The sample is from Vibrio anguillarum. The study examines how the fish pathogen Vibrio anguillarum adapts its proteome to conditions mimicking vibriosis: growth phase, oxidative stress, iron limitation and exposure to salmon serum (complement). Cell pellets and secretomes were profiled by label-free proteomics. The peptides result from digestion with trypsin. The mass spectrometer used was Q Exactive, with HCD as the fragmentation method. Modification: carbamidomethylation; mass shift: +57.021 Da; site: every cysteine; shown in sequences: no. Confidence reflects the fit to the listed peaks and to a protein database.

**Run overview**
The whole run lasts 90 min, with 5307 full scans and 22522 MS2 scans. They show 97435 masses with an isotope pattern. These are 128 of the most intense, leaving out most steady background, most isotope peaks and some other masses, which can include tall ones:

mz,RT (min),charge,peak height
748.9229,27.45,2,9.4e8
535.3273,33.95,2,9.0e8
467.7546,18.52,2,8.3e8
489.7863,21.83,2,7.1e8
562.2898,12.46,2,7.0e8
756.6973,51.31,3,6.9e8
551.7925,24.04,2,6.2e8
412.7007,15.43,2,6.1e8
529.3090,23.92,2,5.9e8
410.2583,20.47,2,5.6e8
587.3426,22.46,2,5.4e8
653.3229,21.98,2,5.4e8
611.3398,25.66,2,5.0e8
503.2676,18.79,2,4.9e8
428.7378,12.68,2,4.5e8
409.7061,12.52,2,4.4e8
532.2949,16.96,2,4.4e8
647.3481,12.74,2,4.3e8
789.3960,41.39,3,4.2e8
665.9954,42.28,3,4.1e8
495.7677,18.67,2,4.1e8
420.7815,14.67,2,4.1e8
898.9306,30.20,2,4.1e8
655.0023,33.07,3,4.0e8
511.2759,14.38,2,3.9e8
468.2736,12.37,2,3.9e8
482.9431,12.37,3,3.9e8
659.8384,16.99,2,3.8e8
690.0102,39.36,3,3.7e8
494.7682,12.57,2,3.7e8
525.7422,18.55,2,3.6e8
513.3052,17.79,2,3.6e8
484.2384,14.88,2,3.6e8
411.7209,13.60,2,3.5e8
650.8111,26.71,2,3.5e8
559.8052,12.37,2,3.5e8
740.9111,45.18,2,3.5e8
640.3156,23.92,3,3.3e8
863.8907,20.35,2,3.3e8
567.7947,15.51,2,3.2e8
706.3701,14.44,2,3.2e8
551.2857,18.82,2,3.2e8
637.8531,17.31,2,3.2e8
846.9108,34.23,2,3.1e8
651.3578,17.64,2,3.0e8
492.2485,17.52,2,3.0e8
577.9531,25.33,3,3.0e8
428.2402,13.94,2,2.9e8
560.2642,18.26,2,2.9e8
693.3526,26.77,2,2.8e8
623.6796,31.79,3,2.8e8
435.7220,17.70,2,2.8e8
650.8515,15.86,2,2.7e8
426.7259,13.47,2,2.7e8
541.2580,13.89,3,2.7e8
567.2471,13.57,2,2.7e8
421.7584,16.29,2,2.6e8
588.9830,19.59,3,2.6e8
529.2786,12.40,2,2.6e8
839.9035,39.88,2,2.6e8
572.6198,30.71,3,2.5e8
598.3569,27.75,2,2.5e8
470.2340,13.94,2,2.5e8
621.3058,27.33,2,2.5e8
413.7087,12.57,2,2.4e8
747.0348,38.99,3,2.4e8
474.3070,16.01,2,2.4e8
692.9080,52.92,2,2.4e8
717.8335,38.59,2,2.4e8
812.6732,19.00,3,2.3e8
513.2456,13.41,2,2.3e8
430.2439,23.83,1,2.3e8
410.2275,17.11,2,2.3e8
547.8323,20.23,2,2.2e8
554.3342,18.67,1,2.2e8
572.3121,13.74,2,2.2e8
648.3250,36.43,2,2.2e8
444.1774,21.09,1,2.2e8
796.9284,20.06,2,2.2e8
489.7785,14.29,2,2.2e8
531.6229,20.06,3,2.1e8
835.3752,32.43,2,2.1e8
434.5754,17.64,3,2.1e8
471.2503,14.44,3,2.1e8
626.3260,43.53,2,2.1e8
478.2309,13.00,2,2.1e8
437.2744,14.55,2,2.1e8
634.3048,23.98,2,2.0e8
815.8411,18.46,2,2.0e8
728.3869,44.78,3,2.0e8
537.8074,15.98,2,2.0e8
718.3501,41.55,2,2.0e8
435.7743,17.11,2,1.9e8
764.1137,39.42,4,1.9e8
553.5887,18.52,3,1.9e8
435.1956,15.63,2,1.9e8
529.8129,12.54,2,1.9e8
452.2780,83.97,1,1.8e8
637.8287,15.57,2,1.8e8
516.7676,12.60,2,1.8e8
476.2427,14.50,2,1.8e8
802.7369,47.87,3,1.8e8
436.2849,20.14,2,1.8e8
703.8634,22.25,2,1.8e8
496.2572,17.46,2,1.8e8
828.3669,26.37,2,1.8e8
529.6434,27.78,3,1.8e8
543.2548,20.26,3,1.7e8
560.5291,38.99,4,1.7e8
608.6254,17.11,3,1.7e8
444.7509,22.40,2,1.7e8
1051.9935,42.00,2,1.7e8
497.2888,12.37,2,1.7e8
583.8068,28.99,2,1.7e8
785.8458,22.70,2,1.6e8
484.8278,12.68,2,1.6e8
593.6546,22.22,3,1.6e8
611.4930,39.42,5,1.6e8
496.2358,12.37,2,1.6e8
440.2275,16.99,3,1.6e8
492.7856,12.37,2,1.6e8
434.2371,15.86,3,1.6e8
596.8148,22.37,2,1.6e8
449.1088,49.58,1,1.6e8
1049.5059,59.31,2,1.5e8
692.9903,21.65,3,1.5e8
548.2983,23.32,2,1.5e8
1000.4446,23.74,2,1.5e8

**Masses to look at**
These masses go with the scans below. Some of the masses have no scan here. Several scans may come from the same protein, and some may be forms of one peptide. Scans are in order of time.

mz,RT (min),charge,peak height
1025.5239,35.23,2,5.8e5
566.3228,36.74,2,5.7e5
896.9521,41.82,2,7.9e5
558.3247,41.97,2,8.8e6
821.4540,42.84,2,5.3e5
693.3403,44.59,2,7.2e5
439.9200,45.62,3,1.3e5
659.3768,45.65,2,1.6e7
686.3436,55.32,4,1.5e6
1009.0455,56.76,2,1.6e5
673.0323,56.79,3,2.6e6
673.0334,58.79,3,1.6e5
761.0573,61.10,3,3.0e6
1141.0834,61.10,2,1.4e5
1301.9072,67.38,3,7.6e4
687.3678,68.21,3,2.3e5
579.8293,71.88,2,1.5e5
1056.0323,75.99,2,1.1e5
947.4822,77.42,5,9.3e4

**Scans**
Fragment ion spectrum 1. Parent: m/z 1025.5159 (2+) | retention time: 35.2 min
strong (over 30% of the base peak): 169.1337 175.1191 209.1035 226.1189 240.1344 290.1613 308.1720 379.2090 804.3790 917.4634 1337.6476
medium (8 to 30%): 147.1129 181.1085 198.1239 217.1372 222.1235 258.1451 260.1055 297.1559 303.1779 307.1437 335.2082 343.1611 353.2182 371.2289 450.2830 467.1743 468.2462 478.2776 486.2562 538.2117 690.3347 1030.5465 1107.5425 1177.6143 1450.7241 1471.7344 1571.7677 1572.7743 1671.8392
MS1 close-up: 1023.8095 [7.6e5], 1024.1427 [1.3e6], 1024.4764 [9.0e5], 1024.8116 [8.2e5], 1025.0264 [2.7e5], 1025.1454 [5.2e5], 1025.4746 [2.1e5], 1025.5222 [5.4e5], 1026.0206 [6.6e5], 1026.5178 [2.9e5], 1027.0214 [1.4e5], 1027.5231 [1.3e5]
Assignment: EKLDNLCFLINCNLQR
Posterior probability: 99%
Assignments: 175.1191 = y1, 240.1344 = b2-H2O, 258.1451 = b2, 303.1779 = y2, 343.1611 = int LDN, 353.2182 = b3-H2O, 371.2289 = b3, 468.2462 = b4-H2O, 486.2562 = b4, 690.3347 = y5, 804.3790 = y6, 917.4634 = y7, 1030.5465 = y8, 1177.6143 = y9, 1337.6476 = y10, 1450.7241 = y11

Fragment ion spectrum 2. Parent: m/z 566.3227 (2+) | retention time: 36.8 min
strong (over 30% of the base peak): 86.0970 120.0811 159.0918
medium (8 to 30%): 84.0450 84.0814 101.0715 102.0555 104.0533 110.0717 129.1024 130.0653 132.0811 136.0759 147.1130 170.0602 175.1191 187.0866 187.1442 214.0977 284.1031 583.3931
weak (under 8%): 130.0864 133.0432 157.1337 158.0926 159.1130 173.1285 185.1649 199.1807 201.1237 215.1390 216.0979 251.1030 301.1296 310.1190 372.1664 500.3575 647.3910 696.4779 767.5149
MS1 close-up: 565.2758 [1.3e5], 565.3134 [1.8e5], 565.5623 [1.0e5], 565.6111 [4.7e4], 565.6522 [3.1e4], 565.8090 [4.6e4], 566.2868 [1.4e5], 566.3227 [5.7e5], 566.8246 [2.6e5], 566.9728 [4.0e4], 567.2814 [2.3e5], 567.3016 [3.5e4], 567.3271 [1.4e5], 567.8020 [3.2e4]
Assignment: WNAIM[+15.9949]IVLR
Posterior probability: 99%
Assignments: 86.0970 = L/I immonium, 104.0533 = M immonium, 158.0926 = y1-NH3, 159.0918 = W immonium, 175.1191 = y1, 284.1031 = b2-NH3, 301.1296 = b2, 372.1664 = b3, 500.3575 = y4, 583.3931 = y5-CH4SO, 647.3910 = y5, 696.4779 = y6-CH4SO, 767.5149 = y7-CH4SO

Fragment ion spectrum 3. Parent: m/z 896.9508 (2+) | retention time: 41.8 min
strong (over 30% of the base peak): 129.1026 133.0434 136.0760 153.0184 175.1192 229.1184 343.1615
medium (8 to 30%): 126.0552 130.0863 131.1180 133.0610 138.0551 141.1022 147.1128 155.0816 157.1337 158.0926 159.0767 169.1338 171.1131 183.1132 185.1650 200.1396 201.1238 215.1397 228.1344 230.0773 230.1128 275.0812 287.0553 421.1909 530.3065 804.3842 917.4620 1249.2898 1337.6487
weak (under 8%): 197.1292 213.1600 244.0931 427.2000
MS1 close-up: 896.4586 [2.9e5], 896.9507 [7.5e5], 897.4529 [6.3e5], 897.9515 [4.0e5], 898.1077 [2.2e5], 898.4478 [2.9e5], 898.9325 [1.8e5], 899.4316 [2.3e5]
Compared with scan 1, the neutral mass is about 257.13 Da lighter. Recurring here: scan 1's y1, y6, y7 and y10. Moved by the same mass: scan 1's b4 to 229.1184 (b2 here).
Assignment: LDNLCFLINCNLQR
Posterior probability: 99%
Assignments: 133.0434 = C(cam) immonium, 158.0926 = y1-NH3, 175.1192 = y1, 201.1238 = a2, 229.1184 = b2, 343.1615 = b3, 421.1909 = int LCF, 530.3065 = y4, 804.3842 = y6, 917.4620 = y7, 1337.6487 = y10

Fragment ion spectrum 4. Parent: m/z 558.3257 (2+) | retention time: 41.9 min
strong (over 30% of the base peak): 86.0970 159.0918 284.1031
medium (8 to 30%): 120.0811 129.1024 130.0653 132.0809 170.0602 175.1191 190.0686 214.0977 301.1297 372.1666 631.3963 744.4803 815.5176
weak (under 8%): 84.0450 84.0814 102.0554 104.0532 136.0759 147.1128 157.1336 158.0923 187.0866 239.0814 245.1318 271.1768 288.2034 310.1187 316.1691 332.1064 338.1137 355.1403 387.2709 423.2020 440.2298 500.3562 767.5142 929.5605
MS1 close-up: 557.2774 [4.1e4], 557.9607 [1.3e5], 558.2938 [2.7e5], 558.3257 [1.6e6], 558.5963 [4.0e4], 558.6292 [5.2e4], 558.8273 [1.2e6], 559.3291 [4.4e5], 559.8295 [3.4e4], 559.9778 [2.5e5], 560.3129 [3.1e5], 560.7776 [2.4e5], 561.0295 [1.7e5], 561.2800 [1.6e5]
Compared with scan 2, the neutral mass is about 15.99 Da lighter. Recurring here: scan 2's b2, b3, y1 and y4. Moved by the same mass: that scan's y5 to 631.3963.
Assignment: WNAIMIVLR
Posterior probability: 99%
Assignments: 86.0970 = L/I immonium, 104.0532 = M immonium, 158.0923 = y1-NH3, 159.0918 = W immonium, 175.1191 = y1, 245.1318 = int IM, 271.1768 = y2-NH3, 284.1031 = b2-NH3, 288.2034 = y2, 301.1297 = b2, 316.1691 = int AIM, 355.1403 = b3-NH3, 372.1666 = b3, 387.2709 = y3, 500.3562 = y4, 631.3963 = y5, 744.4803 = y6, 815.5176 = y7, 929.5605 = y8

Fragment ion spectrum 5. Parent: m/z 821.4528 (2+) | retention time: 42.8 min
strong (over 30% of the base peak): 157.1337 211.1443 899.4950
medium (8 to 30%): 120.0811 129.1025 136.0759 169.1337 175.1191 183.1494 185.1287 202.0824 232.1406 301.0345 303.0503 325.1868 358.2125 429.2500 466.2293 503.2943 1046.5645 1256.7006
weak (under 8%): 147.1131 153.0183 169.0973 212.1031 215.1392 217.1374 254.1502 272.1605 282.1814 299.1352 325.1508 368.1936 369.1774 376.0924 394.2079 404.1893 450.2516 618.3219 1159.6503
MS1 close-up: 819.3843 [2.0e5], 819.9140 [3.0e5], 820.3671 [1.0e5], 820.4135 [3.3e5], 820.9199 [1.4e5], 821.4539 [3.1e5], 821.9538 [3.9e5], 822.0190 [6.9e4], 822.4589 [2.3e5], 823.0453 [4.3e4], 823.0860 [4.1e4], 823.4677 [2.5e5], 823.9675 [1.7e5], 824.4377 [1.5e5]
Assignment: AISNPLFPALDSQLR
Posterior probability: 99%
Assignments: 120.0811 = F immonium, 157.1337 = a2, 169.0973 = int PA, 175.1191 = y1, 183.1494 = int PL-CO, 185.1287 = b2, 202.0824 = int SN, 211.1443 = int PL, 212.1031 = int NP, 254.1502 = b3-H2O, 272.1605 = b3, 282.1814 = int PAL, 299.1352 = int SNP, 325.1868 = int NPL, 358.2125 = int PLF, 368.1936 = b4-H2O, 369.1774 = b4-NH3, 429.2500 = int LFPA, 450.2516 = y8++, 466.2293 = b5-NH3, 503.2943 = y4, 618.3219 = y5, 899.4950 = y8, 1046.5645 = y9, 1159.6503 = y10, 1256.7006 = y11

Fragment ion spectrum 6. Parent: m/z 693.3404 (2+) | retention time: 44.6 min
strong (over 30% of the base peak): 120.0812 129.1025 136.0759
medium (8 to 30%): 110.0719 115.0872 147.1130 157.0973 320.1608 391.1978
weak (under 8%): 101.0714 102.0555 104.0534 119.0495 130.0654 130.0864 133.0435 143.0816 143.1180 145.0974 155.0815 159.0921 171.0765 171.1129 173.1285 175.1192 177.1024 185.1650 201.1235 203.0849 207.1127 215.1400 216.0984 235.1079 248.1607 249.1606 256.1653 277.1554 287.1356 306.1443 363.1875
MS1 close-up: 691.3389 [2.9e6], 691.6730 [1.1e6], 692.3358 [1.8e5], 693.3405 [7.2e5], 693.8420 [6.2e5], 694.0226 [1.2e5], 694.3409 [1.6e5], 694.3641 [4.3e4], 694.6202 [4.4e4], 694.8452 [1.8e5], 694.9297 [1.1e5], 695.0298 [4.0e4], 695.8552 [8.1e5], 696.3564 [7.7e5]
Assignment: [+43.0058]-LYAAFTNAQDTK
Posterior probability: 90%
Assignments: 101.0714 = Q immonium, 115.0872 = int AA-CO, 120.0812 = F immonium, 129.1025 = a1, 130.0864 = y1-NH3, 136.0759 = Y immonium, 143.0816 = int AA, 147.1130 = y1, 157.0973 = b1, 207.1127 = int YA-CO, 216.0984 = int TN, 235.1079 = int YA, 248.1607 = y2, 287.1356 = int TNA, 306.1443 = int YAA, 320.1608 = b2, 363.1875 = y3, 391.1978 = b3

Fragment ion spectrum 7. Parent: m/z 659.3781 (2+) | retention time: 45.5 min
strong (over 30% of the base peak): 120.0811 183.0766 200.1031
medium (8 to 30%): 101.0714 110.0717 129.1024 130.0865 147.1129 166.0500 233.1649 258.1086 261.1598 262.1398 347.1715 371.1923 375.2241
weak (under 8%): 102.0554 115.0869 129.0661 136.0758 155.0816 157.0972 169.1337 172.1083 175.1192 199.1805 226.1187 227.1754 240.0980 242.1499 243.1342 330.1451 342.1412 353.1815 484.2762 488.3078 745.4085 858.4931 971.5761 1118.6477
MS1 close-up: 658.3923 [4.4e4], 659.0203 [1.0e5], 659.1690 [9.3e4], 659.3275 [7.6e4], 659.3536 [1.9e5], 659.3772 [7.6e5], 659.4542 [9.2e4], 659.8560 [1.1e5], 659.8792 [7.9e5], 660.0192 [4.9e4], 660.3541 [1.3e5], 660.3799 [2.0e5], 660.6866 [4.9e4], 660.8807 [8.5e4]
Assignment: AQFLLEQILDK
Posterior probability: 99%
Assignments: 101.0714 = Q immonium, 102.0554 = E immonium, 120.0811 = F immonium, 129.1024 = y1-H2O, 130.0865 = y1-NH3, 147.1129 = y1, 172.1083 = a2, 183.0766 = b2-NH3, 199.1805 = int LL-CO, 200.1031 = b2, 227.1754 = int LL, 233.1649 = int FL-CO, 240.0980 = int EQ-H2O, 242.1499 = int QI, 243.1342 = int LE, 258.1086 = int EQ, 261.1598 = int FL, 262.1398 = y2, 330.1451 = b3-NH3, 347.1715 = b3, 353.1815 = int LEQ-H2O, 371.1923 = int LEQ, 375.2241 = y3, 484.2762 = int LLEQ, 488.3078 = y4, 745.4085 = y6, 858.4931 = y7, 971.5761 = y8, 1118.6477 = y9

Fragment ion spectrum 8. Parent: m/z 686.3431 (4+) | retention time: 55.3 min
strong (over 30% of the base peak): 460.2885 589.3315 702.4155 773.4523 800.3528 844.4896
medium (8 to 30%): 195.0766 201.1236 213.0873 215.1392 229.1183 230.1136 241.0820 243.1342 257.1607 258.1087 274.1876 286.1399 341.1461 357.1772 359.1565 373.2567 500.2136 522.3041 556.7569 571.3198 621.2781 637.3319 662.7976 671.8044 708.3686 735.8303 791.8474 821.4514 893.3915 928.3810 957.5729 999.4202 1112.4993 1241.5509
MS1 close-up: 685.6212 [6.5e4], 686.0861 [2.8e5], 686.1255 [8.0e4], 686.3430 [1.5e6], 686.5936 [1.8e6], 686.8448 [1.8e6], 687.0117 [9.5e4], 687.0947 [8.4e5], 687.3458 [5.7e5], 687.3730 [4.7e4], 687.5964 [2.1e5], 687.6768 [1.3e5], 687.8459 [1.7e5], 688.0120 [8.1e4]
Assignment: SDMKHDVDALETQEWLAALESVVR
Posterior probability: 99%
Assignments: 215.1392 = int LE-CO, 230.1136 = int TQ, 243.1342 = int LE, 257.1607 = y2-NH3, 258.1087 = int QE, 274.1876 = y2, 286.1399 = int VDA, 341.1461 = int ETQ-H2O, 359.1565 = int ETQ, 373.2567 = y3, 460.2885 = y4, 500.2136 = b9++, 556.7569 = b10++, 571.3198 = y5-H2O, 589.3315 = y5, 621.2781 = b11++, 662.7976 = b12-H2O++, 671.8044 = b12++, 702.4155 = y6, 735.8303 = b13++, 773.4523 = y7, 800.3528 = b14++, 844.4896 = y8, 893.3915 = b15++, 928.3810 = b8, 957.5729 = y9, 999.4202 = b9, 1112.4993 = b10, 1241.5509 = b11

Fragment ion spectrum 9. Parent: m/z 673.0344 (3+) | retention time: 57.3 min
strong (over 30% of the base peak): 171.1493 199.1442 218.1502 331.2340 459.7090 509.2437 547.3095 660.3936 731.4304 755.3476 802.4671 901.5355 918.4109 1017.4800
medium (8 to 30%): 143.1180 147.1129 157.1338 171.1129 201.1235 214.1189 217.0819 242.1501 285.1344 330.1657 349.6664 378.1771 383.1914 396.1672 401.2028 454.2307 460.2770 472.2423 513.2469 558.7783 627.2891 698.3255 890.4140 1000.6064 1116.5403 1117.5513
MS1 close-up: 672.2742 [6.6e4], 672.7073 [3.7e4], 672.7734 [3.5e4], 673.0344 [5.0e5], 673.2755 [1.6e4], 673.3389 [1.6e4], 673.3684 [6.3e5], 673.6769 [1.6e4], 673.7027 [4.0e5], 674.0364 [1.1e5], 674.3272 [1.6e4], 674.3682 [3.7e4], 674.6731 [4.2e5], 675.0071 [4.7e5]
Assignment: HFEVNAGYVVVAALSELAK
Posterior probability: 99%
Assignments: 143.1180 = int VA-CO, 147.1129 = y1, 171.1129 = int VA, 171.1493 = int VV-CO, 199.1442 = int VV, 201.1235 = y2-NH3, 214.1189 = int VN, 217.0819 = int SE, 218.1502 = y2, 242.1501 = int VAA, 285.1344 = b2, 330.1657 = int LSE, 331.2340 = y3, 349.6664 = b6++, 378.1771 = b7++, 396.1672 = b3-H2O, 401.2028 = int ALSE, 459.7090 = b8++, 460.2770 = y4, 509.2437 = b9++, 513.2469 = b4, 547.3095 = y5, 558.7783 = b10++, 627.2891 = b5, 660.3936 = y6, 698.3255 = b6, 731.4304 = y7, 755.3476 = b7, 802.4671 = y8, 890.4140 = a8, 901.5355 = y9, 918.4109 = b8, 1000.6064 = y10, 1017.4800 = b9, 1116.5403 = b10, 1117.5513 = b10 iso1

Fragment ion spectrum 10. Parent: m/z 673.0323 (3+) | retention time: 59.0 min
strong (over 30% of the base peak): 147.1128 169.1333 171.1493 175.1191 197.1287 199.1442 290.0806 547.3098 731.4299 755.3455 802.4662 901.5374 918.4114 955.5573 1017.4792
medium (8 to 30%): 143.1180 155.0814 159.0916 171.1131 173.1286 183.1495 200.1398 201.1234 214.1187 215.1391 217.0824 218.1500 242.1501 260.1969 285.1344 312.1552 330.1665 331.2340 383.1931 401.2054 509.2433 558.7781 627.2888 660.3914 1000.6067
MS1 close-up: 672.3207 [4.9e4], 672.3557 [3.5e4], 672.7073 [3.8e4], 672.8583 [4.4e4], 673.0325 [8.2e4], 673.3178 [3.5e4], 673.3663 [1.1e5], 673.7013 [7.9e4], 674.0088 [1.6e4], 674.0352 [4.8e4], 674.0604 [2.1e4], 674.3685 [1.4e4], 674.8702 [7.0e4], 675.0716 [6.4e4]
Same precursor as scan 9, but 2 min later. Recurring here: scan 9's y2, y3, y5, y6, y7, y8, y9 and y10.
Assignment: HFEVNAGYVVVAALSELAK
Posterior probability: 99%
Assignments: 143.1180 = int VA-CO, 147.1128 = y1, 171.1131 = int VA, 171.1493 = int VV-CO, 199.1442 = int VV, 200.1398 = y2-H2O, 201.1234 = y2-NH3, 214.1187 = int VN, 217.0824 = int SE, 218.1500 = y2, 242.1501 = int VAA, 285.1344 = b2, 312.1552 = int LSE-H2O, 330.1665 = int LSE, 331.2340 = y3, 401.2054 = int ALSE, 509.2433 = b9++, 547.3098 = y5, 558.7781 = b10++, 627.2888 = b5, 660.3914 = y6, 731.4299 = y7, 755.3455 = b7, 802.4662 = y8, 901.5374 = y9, 918.4114 = b8, 1000.6067 = y10, 1017.4792 = b9

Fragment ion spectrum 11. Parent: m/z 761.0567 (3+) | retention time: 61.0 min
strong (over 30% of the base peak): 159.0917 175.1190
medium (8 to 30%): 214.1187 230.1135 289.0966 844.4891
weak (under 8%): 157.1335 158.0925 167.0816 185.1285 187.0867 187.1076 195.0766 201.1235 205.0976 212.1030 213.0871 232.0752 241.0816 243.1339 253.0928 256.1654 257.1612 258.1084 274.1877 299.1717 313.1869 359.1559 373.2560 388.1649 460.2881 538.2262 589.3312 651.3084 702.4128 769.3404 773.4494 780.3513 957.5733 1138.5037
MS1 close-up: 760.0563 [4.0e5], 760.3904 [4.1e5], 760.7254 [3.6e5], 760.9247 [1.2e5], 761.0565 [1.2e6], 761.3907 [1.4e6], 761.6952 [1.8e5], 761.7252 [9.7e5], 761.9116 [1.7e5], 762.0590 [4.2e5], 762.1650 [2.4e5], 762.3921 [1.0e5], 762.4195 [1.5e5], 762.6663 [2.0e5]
Relative to scan 8, this peptide measures about 461.20 Da lighter. Recurring here: scan 8's y2, y3, y4, y5, y6, y7, y8 and y9. Shifted by that mass: scan 8's b9 to 538.2262 (b5 here), b10 to 651.3084 (b6 here), b11 to 780.3513 (b7 here).
Assignment: HDVDALETQEWLAALESVVR
Posterior probability: 99%
Assignments: 157.1335 = int AL-CO, 158.0925 = y1-NH3, 159.0917 = W immonium, 175.1190 = y1, 185.1285 = int AL, 187.1076 = int SV, 212.1030 = int TQ-H2O, 230.1135 = int TQ, 243.1339 = int LE, 253.0928 = b2, 256.1654 = int LAA, 257.1612 = y2-NH3, 258.1084 = int QE, 274.1877 = y2, 359.1559 = int ETQ, 373.2560 = y3, 460.2881 = y4, 538.2262 = b5, 589.3312 = y5, 651.3084 = b6, 702.4128 = y6, 773.4494 = y7, 780.3513 = b7, 844.4891 = y8, 957.5733 = y9, 1138.5037 = b10

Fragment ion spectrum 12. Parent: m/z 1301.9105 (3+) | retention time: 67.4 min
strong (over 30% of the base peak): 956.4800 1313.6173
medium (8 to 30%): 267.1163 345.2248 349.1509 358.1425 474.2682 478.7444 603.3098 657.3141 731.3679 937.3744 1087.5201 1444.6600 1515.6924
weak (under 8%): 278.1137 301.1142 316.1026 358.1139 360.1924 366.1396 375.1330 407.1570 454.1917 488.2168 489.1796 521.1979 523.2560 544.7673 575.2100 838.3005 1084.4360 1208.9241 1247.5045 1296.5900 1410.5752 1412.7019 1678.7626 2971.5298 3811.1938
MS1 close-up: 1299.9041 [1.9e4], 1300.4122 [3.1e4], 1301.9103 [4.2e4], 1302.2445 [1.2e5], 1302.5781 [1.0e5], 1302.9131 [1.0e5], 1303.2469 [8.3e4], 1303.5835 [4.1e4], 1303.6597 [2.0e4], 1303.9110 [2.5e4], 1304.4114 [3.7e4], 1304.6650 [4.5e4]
Assignment: MYGDQENVFYYLTLMNENYAMPEMPQGAEEGIR
Posterior probability: 90%
Assignments: 267.1163 = a2, 278.1137 = int NY, 301.1142 = int GDQ, 345.2248 = y3, 349.1509 = int NYA, 358.1425 = int MPE, 375.1330 = int MNE, 407.1570 = int ENY, 474.2682 = y4, 478.7444 = y9++, 488.2168 = int LMNE, 489.1796 = int MNEN, 521.1979 = int NENY, 603.3098 = y5, 657.3141 = y12++, 731.3679 = y7, 838.3005 = b7, 937.3744 = b8, 956.4800 = y9, 1084.4360 = b9, 1087.5201 = y10, 1247.5045 = b10, 1296.5900 = y12-NH3, 1313.6173 = y12, 1410.5752 = b11, 1444.6600 = y13, 1515.6924 = y14, 1678.7626 = y15

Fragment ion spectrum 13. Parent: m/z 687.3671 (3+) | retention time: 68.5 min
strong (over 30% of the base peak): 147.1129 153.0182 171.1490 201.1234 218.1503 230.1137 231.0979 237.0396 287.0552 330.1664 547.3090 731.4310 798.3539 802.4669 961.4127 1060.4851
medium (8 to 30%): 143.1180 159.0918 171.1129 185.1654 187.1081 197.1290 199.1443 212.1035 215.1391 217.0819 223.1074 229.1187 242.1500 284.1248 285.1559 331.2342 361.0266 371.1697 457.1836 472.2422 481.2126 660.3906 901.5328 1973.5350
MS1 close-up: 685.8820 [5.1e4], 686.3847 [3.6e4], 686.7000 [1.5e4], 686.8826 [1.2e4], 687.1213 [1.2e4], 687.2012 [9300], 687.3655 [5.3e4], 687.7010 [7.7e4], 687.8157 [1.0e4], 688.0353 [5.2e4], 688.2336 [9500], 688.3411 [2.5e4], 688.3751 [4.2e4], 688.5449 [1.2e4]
Relative to scan 9, this peptide measures about 43.00 Da heavier. The peaks in common include that scan's y1, y2, y3, y5, y6, y7, y8 and y9. Shifted by that mass, divided by the ion's charge: scan 9's b6++ to 371.1697, b7 to 798.3539, b8 to 961.4127, b8++ to 481.2126, b9 to 1060.4851.
Assignment: [+43.0058]-HFEVNAGYVVVAALSELAK
Posterior probability: 85%
Other candidates: anything else (15%)
Assignments: 143.1180 = int VA-CO, 147.1129 = y1, 171.1129 = int VA, 171.1490 = int VV-CO, 199.1443 = int VV, 201.1234 = y2-NH3, 217.0819 = int SE, 218.1503 = y2, 229.1187 = int EV, 242.1500 = int VAA, 285.1559 = int VNA, 330.1664 = int LSE, 331.2342 = y3, 371.1697 = b6++, 457.1836 = b3, 481.2126 = b8++, 547.3090 = y5, 660.3906 = y6, 731.4310 = y7, 798.3539 = b7, 802.4669 = y8, 901.5328 = y9, 961.4127 = b8, 1060.4851 = b9

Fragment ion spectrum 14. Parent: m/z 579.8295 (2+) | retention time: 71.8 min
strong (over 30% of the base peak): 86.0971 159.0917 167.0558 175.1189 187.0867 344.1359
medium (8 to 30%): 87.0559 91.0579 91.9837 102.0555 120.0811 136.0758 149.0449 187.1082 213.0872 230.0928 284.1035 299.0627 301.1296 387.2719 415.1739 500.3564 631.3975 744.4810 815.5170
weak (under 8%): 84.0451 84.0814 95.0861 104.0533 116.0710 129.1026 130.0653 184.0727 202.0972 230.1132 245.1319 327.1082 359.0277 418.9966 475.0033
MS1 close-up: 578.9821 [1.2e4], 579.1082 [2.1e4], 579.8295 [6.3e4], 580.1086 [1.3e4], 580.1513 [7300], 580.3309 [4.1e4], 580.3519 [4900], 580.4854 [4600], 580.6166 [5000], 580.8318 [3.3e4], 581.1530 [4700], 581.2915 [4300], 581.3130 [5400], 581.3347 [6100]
Compared with scan 4, the neutral mass is about 43.01 Da heavier. Shared peaks include that scan's y1, y3, y4, y5, y6 and y7. Moved by the same mass: that scan's b2 to 344.1359, b3 to 415.1739.
Assignment: [+43.0058]-WNAIMIVLR
Posterior probability: 90%
Assignments: 86.0971 = L/I immonium, 87.0559 = N immonium, 104.0533 = M immonium, 159.0917 = W immonium, 175.1189 = y1, 202.0972 = a1, 230.0928 = b1, 245.1319 = int IM, 327.1082 = b2-NH3, 344.1359 = b2, 387.2719 = y3, 415.1739 = b3, 500.3564 = y4, 631.3975 = y5, 744.4810 = y6, 815.5170 = y7

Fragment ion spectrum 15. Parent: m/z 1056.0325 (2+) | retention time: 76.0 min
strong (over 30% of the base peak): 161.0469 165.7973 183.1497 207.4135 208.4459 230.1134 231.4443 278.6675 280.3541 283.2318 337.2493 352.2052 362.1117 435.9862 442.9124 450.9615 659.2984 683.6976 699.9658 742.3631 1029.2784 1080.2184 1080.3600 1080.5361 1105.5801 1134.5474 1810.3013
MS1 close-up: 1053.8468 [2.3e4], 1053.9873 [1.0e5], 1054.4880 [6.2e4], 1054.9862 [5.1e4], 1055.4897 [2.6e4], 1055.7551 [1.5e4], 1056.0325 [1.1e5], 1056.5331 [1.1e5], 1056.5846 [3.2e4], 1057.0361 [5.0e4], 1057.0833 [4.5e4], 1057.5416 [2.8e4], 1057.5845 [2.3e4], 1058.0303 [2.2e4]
Assignment: unknown

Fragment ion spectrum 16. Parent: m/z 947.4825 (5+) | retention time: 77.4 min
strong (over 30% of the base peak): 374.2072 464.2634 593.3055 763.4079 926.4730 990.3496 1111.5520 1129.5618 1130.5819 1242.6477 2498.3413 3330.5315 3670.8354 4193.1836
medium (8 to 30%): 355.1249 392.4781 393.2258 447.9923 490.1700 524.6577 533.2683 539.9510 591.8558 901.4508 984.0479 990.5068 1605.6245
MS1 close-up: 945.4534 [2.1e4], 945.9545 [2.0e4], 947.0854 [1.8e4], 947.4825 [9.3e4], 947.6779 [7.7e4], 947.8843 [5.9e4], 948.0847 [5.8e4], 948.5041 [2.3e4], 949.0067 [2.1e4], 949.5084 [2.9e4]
Assignment: unassigned

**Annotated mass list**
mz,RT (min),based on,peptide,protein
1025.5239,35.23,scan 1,EKLDNLCFLINCNLQR,a variant or close relative of aceE
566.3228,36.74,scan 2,WNAIM[+15.9949]IVLR,aceE
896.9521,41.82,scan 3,LDNLCFLINCNLQR,a variant or close relative of aceE
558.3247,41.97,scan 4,WNAIMIVLR,aceE
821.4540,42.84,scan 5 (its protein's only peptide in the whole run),AISNPLFPALDSQLR,mukE (rests on one peptide)
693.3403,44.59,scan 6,[+43.0058]-LYAAFTNAQDTK,a variant or close relative of aceE
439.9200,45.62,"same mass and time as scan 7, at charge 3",AQFLLEQILDK,aceE
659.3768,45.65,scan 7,AQFLLEQILDK,aceE
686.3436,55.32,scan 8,SDMKHDVDALETQEWLAALESVVR,aceE
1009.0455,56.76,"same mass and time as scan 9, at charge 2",HFEVNAGYVVVAALSELAK,a variant or close relative of aceE
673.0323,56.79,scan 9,HFEVNAGYVVVAALSELAK,a variant or close relative of aceE
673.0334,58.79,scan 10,HFEVNAGYVVVAALSELAK,a variant or close relative of aceE
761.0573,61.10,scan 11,HDVDALETQEWLAALESVVR,aceE
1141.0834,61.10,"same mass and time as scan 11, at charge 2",HDVDALETQEWLAALESVVR,aceE
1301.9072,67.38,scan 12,MYGDQENVFYYLTLMNENYAMPEMPQGAEEGIR,a variant or close relative of aceE
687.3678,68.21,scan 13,[+43.0058]-HFEVNAGYVVVAALSELAK,a variant or close relative of aceE
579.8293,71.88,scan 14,[+43.0058]-WNAIMIVLR,aceE
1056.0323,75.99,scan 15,unknown,-
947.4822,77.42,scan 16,unknown,-

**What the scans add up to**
- Scans 1, 2, 3, 4, 6, 7, 8, 9, 10, 11, 12, 13 and 14: 9 peptides of Pyruvate dehydrogenase E1 component (aceE, A0A289G9Q7) or of its close relatives.